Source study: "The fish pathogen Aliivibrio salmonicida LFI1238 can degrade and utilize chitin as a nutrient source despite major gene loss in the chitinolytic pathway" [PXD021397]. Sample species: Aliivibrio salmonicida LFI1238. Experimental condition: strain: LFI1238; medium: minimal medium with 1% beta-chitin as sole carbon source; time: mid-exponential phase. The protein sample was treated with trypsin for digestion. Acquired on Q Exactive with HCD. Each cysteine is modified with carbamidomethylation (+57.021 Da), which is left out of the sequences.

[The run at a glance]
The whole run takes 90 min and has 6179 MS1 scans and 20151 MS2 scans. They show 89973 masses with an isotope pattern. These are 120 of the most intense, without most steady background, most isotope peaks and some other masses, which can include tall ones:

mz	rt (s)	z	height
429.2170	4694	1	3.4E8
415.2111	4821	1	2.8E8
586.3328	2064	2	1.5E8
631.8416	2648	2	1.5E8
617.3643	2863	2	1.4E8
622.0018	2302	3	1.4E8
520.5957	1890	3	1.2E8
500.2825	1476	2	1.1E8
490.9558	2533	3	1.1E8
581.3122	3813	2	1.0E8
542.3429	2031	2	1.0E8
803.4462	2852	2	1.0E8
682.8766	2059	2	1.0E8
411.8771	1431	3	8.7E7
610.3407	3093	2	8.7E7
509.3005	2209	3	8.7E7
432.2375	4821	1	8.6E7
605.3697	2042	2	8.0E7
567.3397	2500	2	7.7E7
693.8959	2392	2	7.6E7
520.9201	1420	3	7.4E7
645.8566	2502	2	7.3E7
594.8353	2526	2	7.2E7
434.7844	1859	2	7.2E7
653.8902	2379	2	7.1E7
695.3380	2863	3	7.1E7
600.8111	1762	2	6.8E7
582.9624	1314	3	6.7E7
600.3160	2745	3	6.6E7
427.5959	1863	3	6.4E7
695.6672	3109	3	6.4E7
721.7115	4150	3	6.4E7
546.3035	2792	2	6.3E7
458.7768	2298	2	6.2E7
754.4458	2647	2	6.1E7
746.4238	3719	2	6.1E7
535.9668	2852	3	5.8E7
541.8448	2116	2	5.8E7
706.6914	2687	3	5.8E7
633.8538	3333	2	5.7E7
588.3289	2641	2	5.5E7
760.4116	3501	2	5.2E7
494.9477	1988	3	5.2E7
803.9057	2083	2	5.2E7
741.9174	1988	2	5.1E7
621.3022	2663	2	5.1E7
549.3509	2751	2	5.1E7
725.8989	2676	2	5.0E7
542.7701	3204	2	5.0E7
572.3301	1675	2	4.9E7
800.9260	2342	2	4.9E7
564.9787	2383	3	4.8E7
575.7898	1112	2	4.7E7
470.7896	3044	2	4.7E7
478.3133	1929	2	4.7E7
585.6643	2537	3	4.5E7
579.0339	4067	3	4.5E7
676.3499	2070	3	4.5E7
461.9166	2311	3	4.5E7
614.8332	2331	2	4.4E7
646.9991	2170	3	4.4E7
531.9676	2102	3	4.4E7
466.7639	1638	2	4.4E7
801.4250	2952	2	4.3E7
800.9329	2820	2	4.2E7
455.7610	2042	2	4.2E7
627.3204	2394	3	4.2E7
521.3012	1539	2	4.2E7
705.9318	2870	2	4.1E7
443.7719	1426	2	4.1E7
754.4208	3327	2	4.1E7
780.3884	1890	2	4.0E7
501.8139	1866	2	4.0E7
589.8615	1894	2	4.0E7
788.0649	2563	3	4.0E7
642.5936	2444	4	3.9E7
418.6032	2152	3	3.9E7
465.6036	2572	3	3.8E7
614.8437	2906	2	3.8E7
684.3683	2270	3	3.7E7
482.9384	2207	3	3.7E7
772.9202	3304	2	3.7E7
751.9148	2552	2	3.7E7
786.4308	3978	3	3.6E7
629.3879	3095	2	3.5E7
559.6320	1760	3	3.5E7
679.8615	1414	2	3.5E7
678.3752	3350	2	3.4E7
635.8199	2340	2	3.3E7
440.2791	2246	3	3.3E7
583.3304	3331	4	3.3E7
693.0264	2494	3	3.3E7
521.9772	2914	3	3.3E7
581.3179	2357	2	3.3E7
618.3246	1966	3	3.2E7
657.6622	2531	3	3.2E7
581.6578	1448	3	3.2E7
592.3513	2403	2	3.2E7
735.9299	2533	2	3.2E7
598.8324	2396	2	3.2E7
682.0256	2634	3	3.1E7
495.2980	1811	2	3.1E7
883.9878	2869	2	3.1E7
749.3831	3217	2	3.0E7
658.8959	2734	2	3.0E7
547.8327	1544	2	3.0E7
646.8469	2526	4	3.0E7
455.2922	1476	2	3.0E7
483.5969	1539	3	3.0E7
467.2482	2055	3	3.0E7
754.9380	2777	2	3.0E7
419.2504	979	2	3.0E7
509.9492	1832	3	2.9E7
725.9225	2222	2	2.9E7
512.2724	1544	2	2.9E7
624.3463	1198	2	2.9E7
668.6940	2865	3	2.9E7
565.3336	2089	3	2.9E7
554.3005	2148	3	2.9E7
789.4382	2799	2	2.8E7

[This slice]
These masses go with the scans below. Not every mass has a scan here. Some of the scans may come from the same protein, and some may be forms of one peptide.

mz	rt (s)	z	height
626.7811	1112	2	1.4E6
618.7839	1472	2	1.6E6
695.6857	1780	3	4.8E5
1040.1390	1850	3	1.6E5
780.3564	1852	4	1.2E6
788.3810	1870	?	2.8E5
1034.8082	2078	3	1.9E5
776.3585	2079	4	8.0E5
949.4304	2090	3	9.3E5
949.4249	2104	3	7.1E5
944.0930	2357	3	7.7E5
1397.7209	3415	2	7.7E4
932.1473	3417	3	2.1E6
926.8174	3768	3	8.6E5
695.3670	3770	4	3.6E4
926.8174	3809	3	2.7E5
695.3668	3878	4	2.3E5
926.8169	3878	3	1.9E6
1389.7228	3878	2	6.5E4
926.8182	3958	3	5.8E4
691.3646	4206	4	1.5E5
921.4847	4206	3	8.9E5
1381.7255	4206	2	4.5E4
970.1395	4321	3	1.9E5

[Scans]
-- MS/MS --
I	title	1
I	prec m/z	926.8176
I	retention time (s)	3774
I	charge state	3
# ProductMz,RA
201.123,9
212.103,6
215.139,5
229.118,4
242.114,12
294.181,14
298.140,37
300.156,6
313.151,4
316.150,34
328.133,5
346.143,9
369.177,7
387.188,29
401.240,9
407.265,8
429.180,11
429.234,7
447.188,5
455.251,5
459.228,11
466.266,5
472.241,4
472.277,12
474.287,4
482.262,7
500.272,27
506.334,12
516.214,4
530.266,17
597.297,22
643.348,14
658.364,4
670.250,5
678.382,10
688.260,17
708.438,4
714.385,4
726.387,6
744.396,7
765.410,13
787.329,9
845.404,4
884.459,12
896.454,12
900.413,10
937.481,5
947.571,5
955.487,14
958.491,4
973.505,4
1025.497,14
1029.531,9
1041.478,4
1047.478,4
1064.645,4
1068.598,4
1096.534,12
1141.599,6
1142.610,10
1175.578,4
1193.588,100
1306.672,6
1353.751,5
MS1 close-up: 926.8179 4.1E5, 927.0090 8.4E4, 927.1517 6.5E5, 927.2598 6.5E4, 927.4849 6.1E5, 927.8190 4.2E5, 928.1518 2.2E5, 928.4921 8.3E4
Peptide matches:
#1 LSDLAPTM[+15.9949]LALTGTAIPAEMSGDVLFK 0.99
Peak labels:
- b2, 201.123
- int. LT, 215.139
- int. DL, 229.118
- y2, 294.181
- b3-H2O, 298.140
- int. DLA, 300.156
- b3, 316.150
- int. PTM[+15.9949]-H2O, 328.133
- int. PTM[+15.9949], 346.143
- int. SDLA, 387.188
- a4, 401.240
- y3, 407.265
- int. PAEM, 429.180
- b4, 429.234
- int. PTM[+15.9949]L, 459.228
- a5, 472.277
- b5-H2O, 482.262
- b5, 500.272
- y4, 506.334
- int. PAEMS, 516.214
- int. PTM[+15.9949]LA, 530.266
- y11^2, 597.297
- int. PTM[+15.9949]LAL, 643.348
- y6, 678.382
- y7, 765.410
- b8, 845.404
- y8, 896.454
- b9, 958.491
- y9, 1025.497
- b10, 1029.531
- y10, 1096.534
- b11, 1142.610
- y11-H2O, 1175.578
- y11, 1193.588
- y12, 1306.672

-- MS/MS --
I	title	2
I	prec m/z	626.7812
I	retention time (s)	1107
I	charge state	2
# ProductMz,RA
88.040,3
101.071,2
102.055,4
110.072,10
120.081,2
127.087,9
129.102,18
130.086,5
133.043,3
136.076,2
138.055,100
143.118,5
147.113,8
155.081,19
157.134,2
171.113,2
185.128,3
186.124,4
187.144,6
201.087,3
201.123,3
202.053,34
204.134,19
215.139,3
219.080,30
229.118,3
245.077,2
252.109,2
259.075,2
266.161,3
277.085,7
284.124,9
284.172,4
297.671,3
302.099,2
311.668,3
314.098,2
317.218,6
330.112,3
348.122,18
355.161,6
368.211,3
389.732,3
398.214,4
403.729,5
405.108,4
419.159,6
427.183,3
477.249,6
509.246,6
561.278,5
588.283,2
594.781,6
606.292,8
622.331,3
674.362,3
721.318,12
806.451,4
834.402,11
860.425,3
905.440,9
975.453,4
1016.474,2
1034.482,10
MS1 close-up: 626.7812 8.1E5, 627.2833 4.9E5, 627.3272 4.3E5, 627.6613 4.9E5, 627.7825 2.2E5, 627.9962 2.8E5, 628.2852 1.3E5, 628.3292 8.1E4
Peptide matches:
#1 AM[+15.9949]EALDECIGK 0.99
Peak labels:
- D immonium, 88.040
- E immonium, 102.055
- y1-H2O, 129.102
- y1-NH3, 130.086
- C(cam) immonium, 133.043
- y1, 147.113
- b2-CH4SO, 155.081
- y2-H2O, 186.124
- y2, 204.134
- b2, 219.080
- b3-CH4SO, 284.124
- y3, 317.218
- b3-H2O, 330.112
- b3, 348.122
- b4-CH4SO, 355.161
- int. DEC, 405.108
- b4, 419.159
- y4, 477.249
- y5-H2O, 588.283
- p-CH4SO^2, 594.781
- y5, 606.292
- y6, 721.318
- y7, 834.402
- y8, 905.440
- y9-H2O, 1016.474
- y9, 1034.482

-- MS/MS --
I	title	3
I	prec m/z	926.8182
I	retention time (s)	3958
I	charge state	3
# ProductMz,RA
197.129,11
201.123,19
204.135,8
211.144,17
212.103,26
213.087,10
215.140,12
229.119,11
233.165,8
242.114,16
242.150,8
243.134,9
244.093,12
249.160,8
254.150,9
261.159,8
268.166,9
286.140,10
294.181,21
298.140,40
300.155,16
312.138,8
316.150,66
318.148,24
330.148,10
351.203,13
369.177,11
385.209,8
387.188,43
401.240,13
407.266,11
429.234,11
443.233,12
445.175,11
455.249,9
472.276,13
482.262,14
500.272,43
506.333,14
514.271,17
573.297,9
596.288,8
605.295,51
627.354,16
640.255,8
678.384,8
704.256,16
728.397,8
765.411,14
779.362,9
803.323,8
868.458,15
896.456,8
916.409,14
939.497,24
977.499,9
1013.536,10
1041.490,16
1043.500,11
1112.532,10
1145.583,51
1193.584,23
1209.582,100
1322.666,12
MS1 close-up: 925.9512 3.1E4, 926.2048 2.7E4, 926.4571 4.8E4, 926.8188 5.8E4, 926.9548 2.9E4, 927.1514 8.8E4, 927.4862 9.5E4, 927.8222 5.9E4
Same precursor as scan 1, but 3 min later. A modification may sit on another residue here, which would move the fragments between the two sites. Recurring here: that scan's b3, b4, b5, y2, y3, y4, y6 and y7.
Peptide matches:
#1 LSDLAPTMLALTGTAIPAEM[+15.9949]SGDVLFK 0.99
Peak labels:
- int. LT-H2O, 197.129
- b2, 201.123
- y3^2, 204.135
- int. IP, 211.144
- int. LT, 215.140
- int. DL, 229.119
- int. LF-CO, 233.165
- int. LF, 261.159
- y2, 294.181
- b3-H2O, 298.140
- int. DLA, 300.155
- int. PTM-H2O, 312.138
- b3, 316.150
- int. PTM, 330.148
- int. GDVL, 385.209
- int. SDLA, 387.188
- a4, 401.240
- y3, 407.266
- b4, 429.234
- int. PTML, 443.233
- int. PAEM[+15.9949], 445.175
- a5, 472.276
- b5-H2O, 482.262
- b5, 500.272
- y4, 506.333
- int. PTMLA, 514.271
- y11-CH4SO^2, 573.297
- y11-H2O^2, 596.288
- y11^2, 605.295
- int. PTMLAL, 627.354
- y6, 678.384
- y7, 765.411
- y9-CH4SO, 977.499
- b10, 1013.536
- y9, 1041.490
- y10, 1112.532
- y11-CH4SO, 1145.583
- y11, 1209.582
- y12, 1322.666

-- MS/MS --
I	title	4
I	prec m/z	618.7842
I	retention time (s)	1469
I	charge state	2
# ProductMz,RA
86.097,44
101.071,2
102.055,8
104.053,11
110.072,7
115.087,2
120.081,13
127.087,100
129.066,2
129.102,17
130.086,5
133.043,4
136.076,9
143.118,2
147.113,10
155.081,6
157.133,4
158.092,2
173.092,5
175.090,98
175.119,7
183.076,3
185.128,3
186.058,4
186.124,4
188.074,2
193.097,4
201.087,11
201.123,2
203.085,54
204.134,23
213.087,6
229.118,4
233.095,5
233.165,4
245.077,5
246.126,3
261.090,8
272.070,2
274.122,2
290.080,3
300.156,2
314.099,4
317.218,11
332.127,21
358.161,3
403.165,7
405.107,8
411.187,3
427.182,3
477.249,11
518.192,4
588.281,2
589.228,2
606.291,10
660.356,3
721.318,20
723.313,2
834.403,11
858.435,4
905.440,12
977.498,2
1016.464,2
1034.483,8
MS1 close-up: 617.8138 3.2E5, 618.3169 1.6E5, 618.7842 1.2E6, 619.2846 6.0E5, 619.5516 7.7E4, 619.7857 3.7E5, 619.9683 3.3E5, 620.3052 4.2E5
Compared with scan 2, this peptide measures about 15.99 Da lighter. Recurring here: scan 2's y2, y3, y4, y5, y6, y7, y8 and y9. Shifted by that mass: that scan's b2 to 203.085, b3 to 332.127, b4 to 403.165.
Peptide matches:
#1 AMEALDECIGK 0.99
Peak labels:
- L/I immonium, 86.097
- E immonium, 102.055
- M immonium, 104.053
- y1-H2O, 129.102
- y1-NH3, 130.086
- C(cam) immonium, 133.043
- y1, 147.113
- int. AL-CO, 157.133
- int. EA-CO, 173.092
- a2, 175.090
- int. EA-H2O, 183.076
- int. AL, 185.128
- y2-H2O, 186.124
- int. EA, 201.087
- int. LD-CO, 201.123
- b2, 203.085
- y2, 204.134
- int. LD, 229.118
- int. ME-CO, 233.095
- int. DE, 245.077
- int. CI-CO, 246.126
- int. ME, 261.090
- int. EC-H2O, 272.070
- int. CI, 274.122
- int. EC, 290.080
- int. ALD, 300.156
- y3, 317.218
- b3, 332.127
- int. LDE, 358.161
- b4, 403.165
- int. DEC, 405.107
- y4, 477.249
- int. LDEC, 518.192
- y5-H2O, 588.281
- y5, 606.291
- y6, 721.318
- y7, 834.403
- y8, 905.440
- y9-H2O, 1016.464
- y9, 1034.483

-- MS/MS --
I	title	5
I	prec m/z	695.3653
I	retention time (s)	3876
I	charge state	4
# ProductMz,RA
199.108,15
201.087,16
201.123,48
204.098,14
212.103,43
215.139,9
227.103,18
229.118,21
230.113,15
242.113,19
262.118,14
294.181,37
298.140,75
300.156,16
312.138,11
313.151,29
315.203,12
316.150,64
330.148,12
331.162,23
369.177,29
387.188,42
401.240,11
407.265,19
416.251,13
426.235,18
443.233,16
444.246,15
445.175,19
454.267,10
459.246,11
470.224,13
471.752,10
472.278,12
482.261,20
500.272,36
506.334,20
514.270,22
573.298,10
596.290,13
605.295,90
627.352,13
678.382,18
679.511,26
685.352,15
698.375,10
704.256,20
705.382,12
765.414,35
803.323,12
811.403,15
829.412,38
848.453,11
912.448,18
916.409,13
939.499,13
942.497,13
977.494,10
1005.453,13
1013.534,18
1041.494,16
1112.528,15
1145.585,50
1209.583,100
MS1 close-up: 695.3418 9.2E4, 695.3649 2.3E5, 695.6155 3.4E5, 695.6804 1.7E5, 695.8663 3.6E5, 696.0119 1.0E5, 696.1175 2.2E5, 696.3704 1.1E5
Same neutral mass as scan 3, at another charge. Recurring here: that scan's y3, y4, y6, y7, y9, y10, y11 and y11^2.
Peptide matches:
#1 LSDLAPTMLALTGTAIPAEM[+15.9949]SGDVLFK 0.95
Peak labels:
- int. PT, 199.108
- int. AE, 201.087
- b2, 201.123
- int. GTA-H2O, 212.103
- int. LT, 215.139
- int. DL, 229.118
- int. GTA, 230.113
- y2, 294.181
- b3-H2O, 298.140
- int. DLA, 300.156
- int. PTM-H2O, 312.138
- b3, 316.150
- int. PTM, 330.148
- int. TGTA, 331.162
- int. SDLA, 387.188
- y3, 407.265
- int. PTML, 443.233
- int. PAEM[+15.9949], 445.175
- a5, 472.278
- b5-H2O, 482.261
- b5, 500.272
- y4, 506.334
- int. PTMLA, 514.270
- y11-CH4SO^2, 573.298
- y11-H2O^2, 596.290
- y11^2, 605.295
- int. PTMLAL, 627.352
- y6, 678.382
- b7, 698.375
- y7, 765.414
- b8-H2O, 811.403
- b8, 829.412
- y8-CH4SO, 848.453
- y8, 912.448
- b9, 942.497
- y9-CH4SO, 977.494
- b10, 1013.534
- y9, 1041.494
- y10, 1112.528
- y11-CH4SO, 1145.585
- y11, 1209.583

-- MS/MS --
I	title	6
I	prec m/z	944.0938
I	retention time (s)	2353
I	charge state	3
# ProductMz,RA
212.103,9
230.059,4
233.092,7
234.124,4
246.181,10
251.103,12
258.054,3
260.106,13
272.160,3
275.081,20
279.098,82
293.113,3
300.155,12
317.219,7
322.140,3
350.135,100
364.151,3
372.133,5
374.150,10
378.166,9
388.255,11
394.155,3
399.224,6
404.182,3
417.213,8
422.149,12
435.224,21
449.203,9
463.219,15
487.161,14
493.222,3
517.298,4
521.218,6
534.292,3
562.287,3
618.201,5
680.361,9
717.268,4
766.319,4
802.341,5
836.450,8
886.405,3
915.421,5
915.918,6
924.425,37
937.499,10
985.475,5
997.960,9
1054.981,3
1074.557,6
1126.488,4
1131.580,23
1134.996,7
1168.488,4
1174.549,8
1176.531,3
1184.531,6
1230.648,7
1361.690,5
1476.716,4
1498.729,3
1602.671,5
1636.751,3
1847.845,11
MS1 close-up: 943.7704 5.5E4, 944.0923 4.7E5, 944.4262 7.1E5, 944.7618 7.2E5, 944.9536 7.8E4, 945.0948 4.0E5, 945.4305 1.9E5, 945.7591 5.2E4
Peptide matches:
#1 YDAIVCNFPNCDMVGHTGVYEAAVK 0.99
Peak labels:
- int. PN, 212.103
- y2, 246.181
- a2, 251.103
- int. VC, 260.106
- int. CN, 275.081
- b2, 279.098
- int. YE, 293.113
- int. DAI, 300.155
- y3, 317.219
- a3, 322.140
- b3, 350.135
- int. YEA, 364.151
- int. PNC, 372.133
- int. VCN, 374.150
- y4, 388.255
- int. DAIV, 399.224
- int. CNF, 422.149
- a4, 435.224
- int. GVYE, 449.203
- b4, 463.219
- int. PNCD, 487.161
- y5, 517.298
- int. VCNF, 521.218
- a5, 534.292
- b5, 562.287
- int. PNCDM, 618.201
- y6, 680.361
- int. PNCDMV, 717.268
- y8, 836.450
- y17-H2O^2, 915.421
- y17-NH3^2, 915.918
- y17^2, 924.425
- y9, 937.499
- y18^2, 997.960
- y19^2, 1054.981
- y10, 1074.557
- y20-NH3^2, 1126.488
- y11, 1131.580
- y20^2, 1134.996
- y21^2, 1184.531
- y12, 1230.648
- y13, 1361.690
- y14, 1476.716
- y15, 1636.751
- y17, 1847.845

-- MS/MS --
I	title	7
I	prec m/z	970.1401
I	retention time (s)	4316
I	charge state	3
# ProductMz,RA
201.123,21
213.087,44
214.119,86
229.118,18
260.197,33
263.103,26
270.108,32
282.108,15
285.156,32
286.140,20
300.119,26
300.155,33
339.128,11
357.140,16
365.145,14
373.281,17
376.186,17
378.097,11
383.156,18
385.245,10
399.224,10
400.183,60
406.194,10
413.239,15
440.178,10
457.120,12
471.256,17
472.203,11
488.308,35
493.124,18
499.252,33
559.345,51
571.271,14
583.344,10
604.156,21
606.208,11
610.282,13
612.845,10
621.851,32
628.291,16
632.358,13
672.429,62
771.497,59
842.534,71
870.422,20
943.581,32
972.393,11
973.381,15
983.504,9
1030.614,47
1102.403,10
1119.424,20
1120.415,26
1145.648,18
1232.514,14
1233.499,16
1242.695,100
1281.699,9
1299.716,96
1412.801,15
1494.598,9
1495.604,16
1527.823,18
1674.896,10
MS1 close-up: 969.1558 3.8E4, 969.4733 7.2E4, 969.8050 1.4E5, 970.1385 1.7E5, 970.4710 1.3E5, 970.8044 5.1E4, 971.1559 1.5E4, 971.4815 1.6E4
Peptide matches: unidentified
Part of the spectrum fits: NVADVQDDDM[+15.9949]IFDLGPDSTAVLADIIK, 3+, precursor 969.47. Ions: b2 214.119, y2 260.197, b3 285.156, y3 373.281, b4 400.183, y4 488.308, b5 499.252, y5 559.345, y6 672.429, y7 771.497, y8 842.534, y9 943.581, b9 972.393, y10 1030.614, b10 1119.424, y11 1145.648, b11 1232.514, y12 1242.695, y13 1299.716, y14 1412.801, b13 1494.598, y15 1527.823, y16 1674.896

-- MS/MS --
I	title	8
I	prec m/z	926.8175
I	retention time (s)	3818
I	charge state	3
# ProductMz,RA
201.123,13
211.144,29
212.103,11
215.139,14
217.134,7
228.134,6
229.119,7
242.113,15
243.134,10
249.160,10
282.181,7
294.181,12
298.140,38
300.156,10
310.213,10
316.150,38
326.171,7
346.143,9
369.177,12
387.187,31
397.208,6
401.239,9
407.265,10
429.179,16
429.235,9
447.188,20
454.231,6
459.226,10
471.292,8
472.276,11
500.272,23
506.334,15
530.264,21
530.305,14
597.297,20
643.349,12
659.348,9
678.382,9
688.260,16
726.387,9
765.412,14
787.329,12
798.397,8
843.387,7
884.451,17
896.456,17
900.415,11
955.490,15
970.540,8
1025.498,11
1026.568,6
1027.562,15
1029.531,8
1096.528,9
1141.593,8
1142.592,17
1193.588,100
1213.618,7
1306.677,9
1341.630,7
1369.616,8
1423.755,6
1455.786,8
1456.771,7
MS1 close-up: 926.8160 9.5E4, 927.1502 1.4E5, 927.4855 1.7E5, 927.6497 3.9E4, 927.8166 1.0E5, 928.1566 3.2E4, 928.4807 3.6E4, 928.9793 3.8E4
The same precursor as scan 1. The peaks in common include scan 1's y6, y7, y8, y9, y10, y11, y11^2 and y12.
Peptide matches:
#1 LSDLAPTM[+15.9949]LALTGTAIPAEMSGDVLFK 0.99
Peak labels:
- b2, 201.123
- int. IP, 211.144
- int. LT, 215.139
- int. DL, 229.119
- int. LAP, 282.181
- y2, 294.181
- b3-H2O, 298.140
- int. DLA, 300.156
- b3, 316.150
- int. PTM[+15.9949], 346.143
- int. SDLA, 387.187
- int. DLAP, 397.208
- a4, 401.239
- y3, 407.265
- int. PAEM, 429.179
- b4, 429.235
- int. PTM[+15.9949]L, 459.226
- a5, 472.276
- b5, 500.272
- y4, 506.334
- int. PTM[+15.9949]LA, 530.264
- y11^2, 597.297
- int. PTM[+15.9949]LAL, 643.349
- y6, 678.382
- y7, 765.412
- y8, 896.456
- y9, 1025.498
- b10, 1029.531
- y10, 1096.528
- y11, 1193.588
- y12, 1306.677

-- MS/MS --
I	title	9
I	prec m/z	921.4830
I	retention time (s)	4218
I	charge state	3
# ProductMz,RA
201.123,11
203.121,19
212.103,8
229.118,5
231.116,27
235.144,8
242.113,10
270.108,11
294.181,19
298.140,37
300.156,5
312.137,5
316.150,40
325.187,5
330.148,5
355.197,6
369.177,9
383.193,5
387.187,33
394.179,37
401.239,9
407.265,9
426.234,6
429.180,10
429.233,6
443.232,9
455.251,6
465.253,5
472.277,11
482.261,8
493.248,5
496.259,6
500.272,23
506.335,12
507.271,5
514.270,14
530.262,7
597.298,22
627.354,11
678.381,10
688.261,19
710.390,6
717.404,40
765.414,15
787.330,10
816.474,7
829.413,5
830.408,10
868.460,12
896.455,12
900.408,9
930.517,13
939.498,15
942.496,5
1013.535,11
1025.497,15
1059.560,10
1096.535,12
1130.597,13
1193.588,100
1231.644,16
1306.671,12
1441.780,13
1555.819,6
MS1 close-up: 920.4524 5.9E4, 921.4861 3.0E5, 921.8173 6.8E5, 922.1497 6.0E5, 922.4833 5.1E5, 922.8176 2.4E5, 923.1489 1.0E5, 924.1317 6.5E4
Compared with scan 8, the neutral mass is about 16.00 Da lighter. The peaks in common include scan 8's y6, y7, y8, y9, y10, y11, y11^2 and y12. Shifted by that mass: scan 8's b10 to 1013.535.
Peptide matches:
#1 LSDLAPTMLALTGTAIPAEMSGDVLFK 0.99
Peak labels:
- b2, 201.123
- int. DL, 229.118
- y2, 294.181
- b3-H2O, 298.140
- int. DLA, 300.156
- int. PTM-H2O, 312.137
- b3, 316.150
- int. PTM, 330.148
- int. SDLA, 387.187
- a4, 401.239
- y3, 407.265
- int. PAEM, 429.180
- b4, 429.233
- int. PTML, 443.232
- a5, 472.277
- b5-H2O, 482.261
- b5, 500.272
- y4, 506.335
- int. PTMLA, 514.270
- y11^2, 597.298
- int. PTMLAL, 627.354
- y6, 678.381
- y7, 765.414
- b8, 829.413
- y8, 896.455
- b9, 942.496
- b10, 1013.535
- y9, 1025.497
- y10, 1096.535
- y11, 1193.588
- y12, 1306.671
Likely also present: MVYVPGDLFSVNPLTAENVPNLFAR, 3+, precursor 921.82. Ions: b2 231.116, b3 394.179, b4 493.248, y6 717.404, y7 816.474, y8 930.517, y9 1059.560, y10 1130.597, y11 1231.644, y13 1441.780, y14 1555.819

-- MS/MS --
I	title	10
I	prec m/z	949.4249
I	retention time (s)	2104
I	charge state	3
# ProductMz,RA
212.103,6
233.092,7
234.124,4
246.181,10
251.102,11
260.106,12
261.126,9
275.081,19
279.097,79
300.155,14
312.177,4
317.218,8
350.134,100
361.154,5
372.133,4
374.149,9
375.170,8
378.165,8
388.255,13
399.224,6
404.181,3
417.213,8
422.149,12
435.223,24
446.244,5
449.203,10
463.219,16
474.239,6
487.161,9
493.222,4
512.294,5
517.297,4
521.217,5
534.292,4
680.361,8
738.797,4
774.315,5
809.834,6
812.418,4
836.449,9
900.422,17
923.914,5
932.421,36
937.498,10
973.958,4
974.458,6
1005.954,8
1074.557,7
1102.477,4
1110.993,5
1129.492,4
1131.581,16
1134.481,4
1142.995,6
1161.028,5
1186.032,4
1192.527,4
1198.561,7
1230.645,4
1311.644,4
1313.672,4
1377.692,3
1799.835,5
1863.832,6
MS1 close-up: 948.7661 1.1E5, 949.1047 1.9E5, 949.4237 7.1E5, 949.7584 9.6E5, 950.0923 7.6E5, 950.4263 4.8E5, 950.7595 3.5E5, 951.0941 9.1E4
Relative to scan 6, this peptide measures about 15.99 Da heavier. Shared peaks include scan 6's y4, y5, y6, y8, y9, y10, y11 and y12. Moved by the same mass, divided by the ion's charge: scan 6's y13 to 1377.692, y17 to 1863.832, y17^2 to 932.421, y18^2 to 1005.954, y20^2 to 1142.995.
Peptide matches:
#1 YDAIVCNFPNCDM[+15.9949]VGHTGVYEAAVK 0.99
Peak labels:
- int. PN, 212.103
- y2, 246.181
- a2, 251.102
- int. VC, 260.106
- int. CN, 275.081
- b2, 279.097
- int. DAI, 300.155
- y3, 317.218
- b3, 350.134
- int. PNC, 372.133
- int. VCN, 374.149
- y4, 388.255
- int. DAIV, 399.224
- int. CNF, 422.149
- a4, 435.223
- int. GVYE, 449.203
- b4, 463.219
- int. PNCD, 487.161
- y5, 517.297
- int. VCNF, 521.217
- y6, 680.361
- y8, 836.449
- y17-CH4SO^2, 900.422
- y17-NH3^2, 923.914
- y17^2, 932.421
- y9, 937.498
- y18-CH4SO^2, 973.958
- y18-CH4SO^2+i, 974.458
- y18^2, 1005.954
- y10, 1074.557
- y20-CH4SO^2, 1110.993
- y11, 1131.581
- y20-NH3^2, 1134.481
- y20^2, 1142.995
- y21^2, 1192.527
- y12, 1230.645
- y13, 1377.692
- y17-CH4SO, 1799.835
- y17, 1863.832
Likely also present: IM[+15.9949]NVLGDAIDECGEIGAEEHYSIHR, 3+, precursor 948.77. Ions: b2 261.126, y2 312.177, b3 375.170, b4 474.239, y4 512.294, y6 812.418, y10 1198.561, y11 1311.644

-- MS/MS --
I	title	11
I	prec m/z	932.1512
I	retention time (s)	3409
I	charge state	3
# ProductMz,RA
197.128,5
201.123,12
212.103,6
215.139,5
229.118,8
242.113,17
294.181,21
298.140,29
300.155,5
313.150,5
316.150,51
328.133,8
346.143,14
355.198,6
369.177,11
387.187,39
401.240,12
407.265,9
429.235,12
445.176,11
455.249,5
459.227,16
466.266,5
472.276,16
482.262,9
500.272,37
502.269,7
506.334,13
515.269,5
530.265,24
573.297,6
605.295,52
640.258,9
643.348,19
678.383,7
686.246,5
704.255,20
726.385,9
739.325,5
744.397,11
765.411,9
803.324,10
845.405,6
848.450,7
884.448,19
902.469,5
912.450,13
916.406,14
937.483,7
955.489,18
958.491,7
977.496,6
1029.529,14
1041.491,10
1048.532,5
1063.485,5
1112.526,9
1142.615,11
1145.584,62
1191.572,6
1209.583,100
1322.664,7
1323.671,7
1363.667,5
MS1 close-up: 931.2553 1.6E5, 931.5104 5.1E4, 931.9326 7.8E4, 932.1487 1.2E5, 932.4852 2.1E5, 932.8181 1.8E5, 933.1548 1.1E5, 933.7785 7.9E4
Compared with scan 3, this peptide measures about 16.00 Da heavier. Recurring here: scan 3's y4, y6, y7, y9, y10, y11, y11^2 and y12. Moved by the same mass: scan 3's b10 to 1029.529.
Peptide matches:
#1 LSDLAPTM[+15.9949]LALTGTAIPAEM[+15.9949]SGDVLFK 0.99
Peak labels:
- int. LT-H2O, 197.128
- b2, 201.123
- int. LT, 215.139
- int. DL, 229.118
- y2, 294.181
- b3-H2O, 298.140
- int. DLA, 300.155
- b3, 316.150
- int. PTM[+15.9949]-H2O, 328.133
- int. PTM[+15.9949], 346.143
- int. SDLA, 387.187
- a4, 401.240
- y3, 407.265
- b4, 429.235
- int. PAEM[+15.9949], 445.176
- int. PTM[+15.9949]L, 459.227
- a5, 472.276
- b5-H2O, 482.262
- b5, 500.272
- y4, 506.334
- int. PTM[+15.9949]LA, 530.265
- y11-CH4SO^2, 573.297
- y11^2, 605.295
- int. PTM[+15.9949]LAL, 643.348
- y6, 678.383
- y7, 765.411
- b8, 845.405
- y8-CH4SO, 848.450
- y8, 912.450
- b9, 958.491
- y9-CH4SO, 977.496
- b10, 1029.529
- y9, 1041.491
- y10-CH4SO, 1048.532
- y10, 1112.526
- b11, 1142.615
- y11-CH4SO, 1145.584
- y11-H2O, 1191.572
- y11, 1209.583
- y12, 1322.664
- y12+i, 1323.671

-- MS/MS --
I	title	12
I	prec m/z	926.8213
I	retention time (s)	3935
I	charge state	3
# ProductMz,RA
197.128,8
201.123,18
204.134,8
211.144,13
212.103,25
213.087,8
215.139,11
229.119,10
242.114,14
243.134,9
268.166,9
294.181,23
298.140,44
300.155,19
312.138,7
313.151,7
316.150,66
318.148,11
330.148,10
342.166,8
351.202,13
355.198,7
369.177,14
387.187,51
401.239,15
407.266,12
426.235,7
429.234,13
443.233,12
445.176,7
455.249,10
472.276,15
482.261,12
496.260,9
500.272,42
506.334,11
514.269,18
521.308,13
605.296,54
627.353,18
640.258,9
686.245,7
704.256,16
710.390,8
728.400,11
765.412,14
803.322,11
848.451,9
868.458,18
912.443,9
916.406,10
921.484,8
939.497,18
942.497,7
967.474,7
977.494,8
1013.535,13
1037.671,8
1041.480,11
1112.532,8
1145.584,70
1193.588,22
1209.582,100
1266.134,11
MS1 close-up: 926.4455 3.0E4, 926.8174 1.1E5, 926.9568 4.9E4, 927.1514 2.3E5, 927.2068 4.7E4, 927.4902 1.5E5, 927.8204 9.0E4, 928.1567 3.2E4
Same precursor as scan 3 and at about the same time. Recurring here: scan 3's y2, y3, y3^2, y4, y7, y10, y11 and y11^2.
Peptide matches:
#1 LSDLAPTMLALTGTAIPAEM[+15.9949]SGDVLFK 0.90
Peak labels:
- int. LT-H2O, 197.128
- b2, 201.123
- y3^2, 204.134
- int. IP, 211.144
- int. LT, 215.139
- int. DL, 229.119
- y2, 294.181
- b3-H2O, 298.140
- int. DLA, 300.155
- int. PTM-H2O, 312.138
- b3, 316.150
- int. PTM, 330.148
- int. SDLA, 387.187
- a4, 401.239
- y3, 407.266
- b4, 429.234
- int. PTML, 443.233
- int. PAEM[+15.9949], 445.176
- a5, 472.276
- b5-H2O, 482.261
- b5, 500.272
- y4, 506.334
- int. PTMLA, 514.269
- y11^2, 605.296
- int. PTMLAL, 627.353
- y7, 765.412
- y8-CH4SO, 848.451
- y8, 912.443
- b9, 942.497
- y9-CH4SO, 977.494
- b10, 1013.535
- y10, 1112.532
- y11-CH4SO, 1145.584
- y11, 1209.582

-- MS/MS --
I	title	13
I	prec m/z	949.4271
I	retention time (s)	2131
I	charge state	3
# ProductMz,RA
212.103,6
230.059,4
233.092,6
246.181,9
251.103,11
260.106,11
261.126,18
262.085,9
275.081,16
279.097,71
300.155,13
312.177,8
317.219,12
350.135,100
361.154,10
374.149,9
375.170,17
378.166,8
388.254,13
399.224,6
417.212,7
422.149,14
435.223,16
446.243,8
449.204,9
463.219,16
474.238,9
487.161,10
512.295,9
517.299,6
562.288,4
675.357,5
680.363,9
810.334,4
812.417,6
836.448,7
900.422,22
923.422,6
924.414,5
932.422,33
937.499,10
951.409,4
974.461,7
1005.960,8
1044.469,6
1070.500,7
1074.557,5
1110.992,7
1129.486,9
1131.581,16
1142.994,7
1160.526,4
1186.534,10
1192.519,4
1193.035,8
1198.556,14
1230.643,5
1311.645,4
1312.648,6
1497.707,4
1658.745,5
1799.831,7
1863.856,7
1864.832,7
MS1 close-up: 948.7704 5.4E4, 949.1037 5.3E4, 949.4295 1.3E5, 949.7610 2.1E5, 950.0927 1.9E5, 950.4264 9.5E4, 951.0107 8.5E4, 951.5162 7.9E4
The same precursor as scan 10 and at about the same time. The peaks in common include scan 10's y9, y10, y11, y12, y17^2, y18^2, y20^2 and y21^2.
Peptide matches:
#1 YDAIVCNFPNCDM[+15.9949]VGHTGVYEAAVK 0.99
Peak labels:
- int. PN, 212.103
- y2, 246.181
- a2, 251.103
- int. VC, 260.106
- int. CN, 275.081
- b2, 279.097
- int. DAI, 300.155
- y3, 317.219
- b3, 350.135
- int. VCN, 374.149
- y4, 388.254
- int. DAIV, 399.224
- int. CNF, 422.149
- a4, 435.223
- int. GVYE, 449.204
- b4, 463.219
- int. PNCD, 487.161
- y5, 517.299
- b5, 562.288
- y6, 680.363
- y8, 836.448
- y17-CH4SO^2, 900.422
- y17-H2O^2, 923.422
- y17^2, 932.422
- y9, 937.499
- y18^2, 1005.960
- y10, 1074.557
- y20-CH4SO^2, 1110.992
- y11, 1131.581
- y20^2, 1142.994
- y21-CH4SO^2, 1160.526
- y21^2, 1192.519
- y12, 1230.643
- y17-CH4SO, 1799.831

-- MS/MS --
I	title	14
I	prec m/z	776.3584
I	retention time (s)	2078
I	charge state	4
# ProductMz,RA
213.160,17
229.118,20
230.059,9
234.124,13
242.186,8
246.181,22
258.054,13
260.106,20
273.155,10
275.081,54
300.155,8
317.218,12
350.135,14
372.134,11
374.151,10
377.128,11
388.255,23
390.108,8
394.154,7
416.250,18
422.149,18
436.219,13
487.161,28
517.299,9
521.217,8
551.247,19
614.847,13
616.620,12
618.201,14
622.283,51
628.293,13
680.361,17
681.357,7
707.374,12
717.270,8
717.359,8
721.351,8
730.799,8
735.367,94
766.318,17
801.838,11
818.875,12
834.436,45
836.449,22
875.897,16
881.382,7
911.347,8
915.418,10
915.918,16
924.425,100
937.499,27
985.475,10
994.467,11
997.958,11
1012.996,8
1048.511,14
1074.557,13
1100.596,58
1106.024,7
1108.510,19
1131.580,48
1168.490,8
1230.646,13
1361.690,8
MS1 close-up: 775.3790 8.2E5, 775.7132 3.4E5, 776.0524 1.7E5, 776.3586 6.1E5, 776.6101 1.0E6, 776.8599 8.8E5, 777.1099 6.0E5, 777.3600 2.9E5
Compared with scan 6, this peptide measures about 272.14 Da heavier. The peaks in common include scan 6's y8, y9, y10, y11, y12, y13, y17^2 and y18^2. Shifted by that mass: scan 6's b2 to 551.247 (b5 here), b3 to 622.283 (b6 here), b4 to 735.367 (b7 here), b5 to 834.436 (b8 here).
Peptide matches:
#1 SGKYDAIVCNFPNCDMVGHTGVYEAAVK 0.99
Peak labels:
- int. IV, 213.160
- y2, 246.181
- int. VC, 260.106
- b3, 273.155
- int. CN, 275.081
- int. DAI, 300.155
- y3, 317.218
- int. YDA, 350.135
- int. PNC, 372.134
- int. VCN, 374.151
- y4, 388.255
- int. NCD, 390.108
- int. CNF, 422.149
- b4, 436.219
- int. PNCD, 487.161
- y5, 517.299
- int. VCNF, 521.217
- b5, 551.247
- y17^3, 616.620
- int. PNCDM, 618.201
- b6, 622.283
- b11^2, 628.293
- y6, 680.361
- a7, 707.374
- int. PNCDMV, 717.270
- b7-H2O, 717.359
- b7, 735.367
- y15^2, 818.875
- b8, 834.436
- y8, 836.449
- y16^2, 875.897
- y17-H2O^2, 915.418
- y17-NH3^2, 915.918
- y17^2, 924.425
- y9, 937.499
- b9, 994.467
- y18^2, 997.958
- y10, 1074.557
- b10, 1108.510
- y11, 1131.580
- y12, 1230.646
- y13, 1361.690

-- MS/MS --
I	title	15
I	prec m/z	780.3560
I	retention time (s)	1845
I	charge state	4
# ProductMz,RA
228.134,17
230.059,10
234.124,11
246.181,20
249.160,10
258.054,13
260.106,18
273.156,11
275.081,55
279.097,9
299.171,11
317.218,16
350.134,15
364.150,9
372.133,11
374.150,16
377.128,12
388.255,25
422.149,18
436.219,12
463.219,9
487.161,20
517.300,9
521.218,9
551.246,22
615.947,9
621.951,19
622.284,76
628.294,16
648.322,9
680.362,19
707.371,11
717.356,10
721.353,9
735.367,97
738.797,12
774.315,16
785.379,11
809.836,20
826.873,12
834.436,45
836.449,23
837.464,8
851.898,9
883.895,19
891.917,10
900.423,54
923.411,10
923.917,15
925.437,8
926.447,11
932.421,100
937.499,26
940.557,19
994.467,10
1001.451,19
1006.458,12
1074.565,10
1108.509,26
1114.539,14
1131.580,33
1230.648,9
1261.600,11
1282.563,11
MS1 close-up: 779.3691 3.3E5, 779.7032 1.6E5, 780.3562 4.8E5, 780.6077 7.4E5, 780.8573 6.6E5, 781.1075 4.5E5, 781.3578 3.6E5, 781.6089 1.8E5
Against scan 14, the neutral mass is about 15.99 Da heavier. The peaks in common include that scan's y4, y5, y6, y8, y9, y10, y11 and y12. Moved by the same mass, divided by the ion's charge: scan 14's y15^2 to 826.873, y16^2 to 883.895, y17^2 to 932.421, y17^3 to 621.951.
Peptide matches:
#1 SGKYDAIVCNFPNCDM[+15.9949]VGHTGVYEAAVK 0.99
Peak labels:
- y2, 246.181
- int. VC, 260.106
- b3, 273.156
- int. CN, 275.081
- int. YD, 279.097
- y3, 317.218
- int. YDA, 350.134
- int. YEA, 364.150
- int. PNC, 372.133
- int. VCN, 374.150
- y4, 388.255
- int. CNF, 422.149
- b4, 436.219
- int. YDAI, 463.219
- int. PNCD, 487.161
- y5, 517.300
- int. VCNF, 521.218
- b5, 551.246
- y17^3, 621.951
- b6, 622.284
- b11^2, 628.294
- y6, 680.362
- a7, 707.371
- b7-H2O, 717.356
- b7, 735.367
- y15^2, 826.873
- b8, 834.436
- y8, 836.449
- y16-CH4SO^2, 851.898
- y16^2, 883.895
- y17-CH4SO^2, 900.423
- y17-H2O^2, 923.411
- y17-NH3^2, 923.917
- y17^2, 932.421
- y9, 937.499
- b9, 994.467
- y10, 1074.565
- b10, 1108.509
- y11, 1131.580
- y12, 1230.648
Likely also present: GVAAFLSEHADDLSK, 2+, precursor 780.39. Ions: b3 228.134, b4 299.171, y6 648.322, y7 785.379, y9 1001.451, y10 1114.539, y11 1261.600

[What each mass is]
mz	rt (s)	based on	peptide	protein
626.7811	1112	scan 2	AM[+15.9949]EALDECIGK	gpmI
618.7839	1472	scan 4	AMEALDECIGK	gpmI
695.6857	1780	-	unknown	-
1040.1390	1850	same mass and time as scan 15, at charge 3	SGKYDAIVCNFPNCDM[+15.9949]VGHTGVYEAAVK	gpmI
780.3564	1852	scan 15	SGKYDAIVCNFPNCDM[+15.9949]VGHTGVYEAAVK	gpmI
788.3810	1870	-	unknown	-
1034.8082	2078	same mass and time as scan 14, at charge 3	SGKYDAIVCNFPNCDMVGHTGVYEAAVK	gpmI
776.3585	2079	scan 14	SGKYDAIVCNFPNCDMVGHTGVYEAAVK	gpmI
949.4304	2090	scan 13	YDAIVCNFPNCDM[+15.9949]VGHTGVYEAAVK	gpmI
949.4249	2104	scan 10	YDAIVCNFPNCDM[+15.9949]VGHTGVYEAAVK	gpmI
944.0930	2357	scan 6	YDAIVCNFPNCDMVGHTGVYEAAVK	gpmI
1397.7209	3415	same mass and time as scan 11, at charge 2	LSDLAPTM[+15.9949]LALTGTAIPAEM[+15.9949]SGDVLFK	gpmI
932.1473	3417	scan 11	LSDLAPTM[+15.9949]LALTGTAIPAEM[+15.9949]SGDVLFK	gpmI
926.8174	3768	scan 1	LSDLAPTM[+15.9949]LALTGTAIPAEMSGDVLFK	gpmI
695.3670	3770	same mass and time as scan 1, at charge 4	LSDLAPTM[+15.9949]LALTGTAIPAEMSGDVLFK	gpmI
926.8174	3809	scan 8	LSDLAPTM[+15.9949]LALTGTAIPAEMSGDVLFK	gpmI
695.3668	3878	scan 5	LSDLAPTMLALTGTAIPAEM[+15.9949]SGDVLFK	gpmI
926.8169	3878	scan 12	LSDLAPTMLALTGTAIPAEM[+15.9949]SGDVLFK	gpmI
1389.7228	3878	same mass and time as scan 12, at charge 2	LSDLAPTMLALTGTAIPAEM[+15.9949]SGDVLFK	gpmI
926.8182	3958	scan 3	LSDLAPTMLALTGTAIPAEM[+15.9949]SGDVLFK	gpmI
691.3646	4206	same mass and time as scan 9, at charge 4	LSDLAPTMLALTGTAIPAEMSGDVLFK	gpmI
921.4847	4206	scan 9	LSDLAPTMLALTGTAIPAEMSGDVLFK	gpmI
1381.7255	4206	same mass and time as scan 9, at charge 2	LSDLAPTMLALTGTAIPAEMSGDVLFK	gpmI
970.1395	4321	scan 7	unknown	-

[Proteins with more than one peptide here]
- Scans 1, 2, 3, 4, 5, 6, 8, 9, 10, 11, 12, 13, 14 and 15: 4 peptides of 2,3-bisphosphoglycerate-independent phosphoglycerate mutase (gpmI, B6EHF5). These scans cover residues 393-431 and 490-516 of its 516 residues.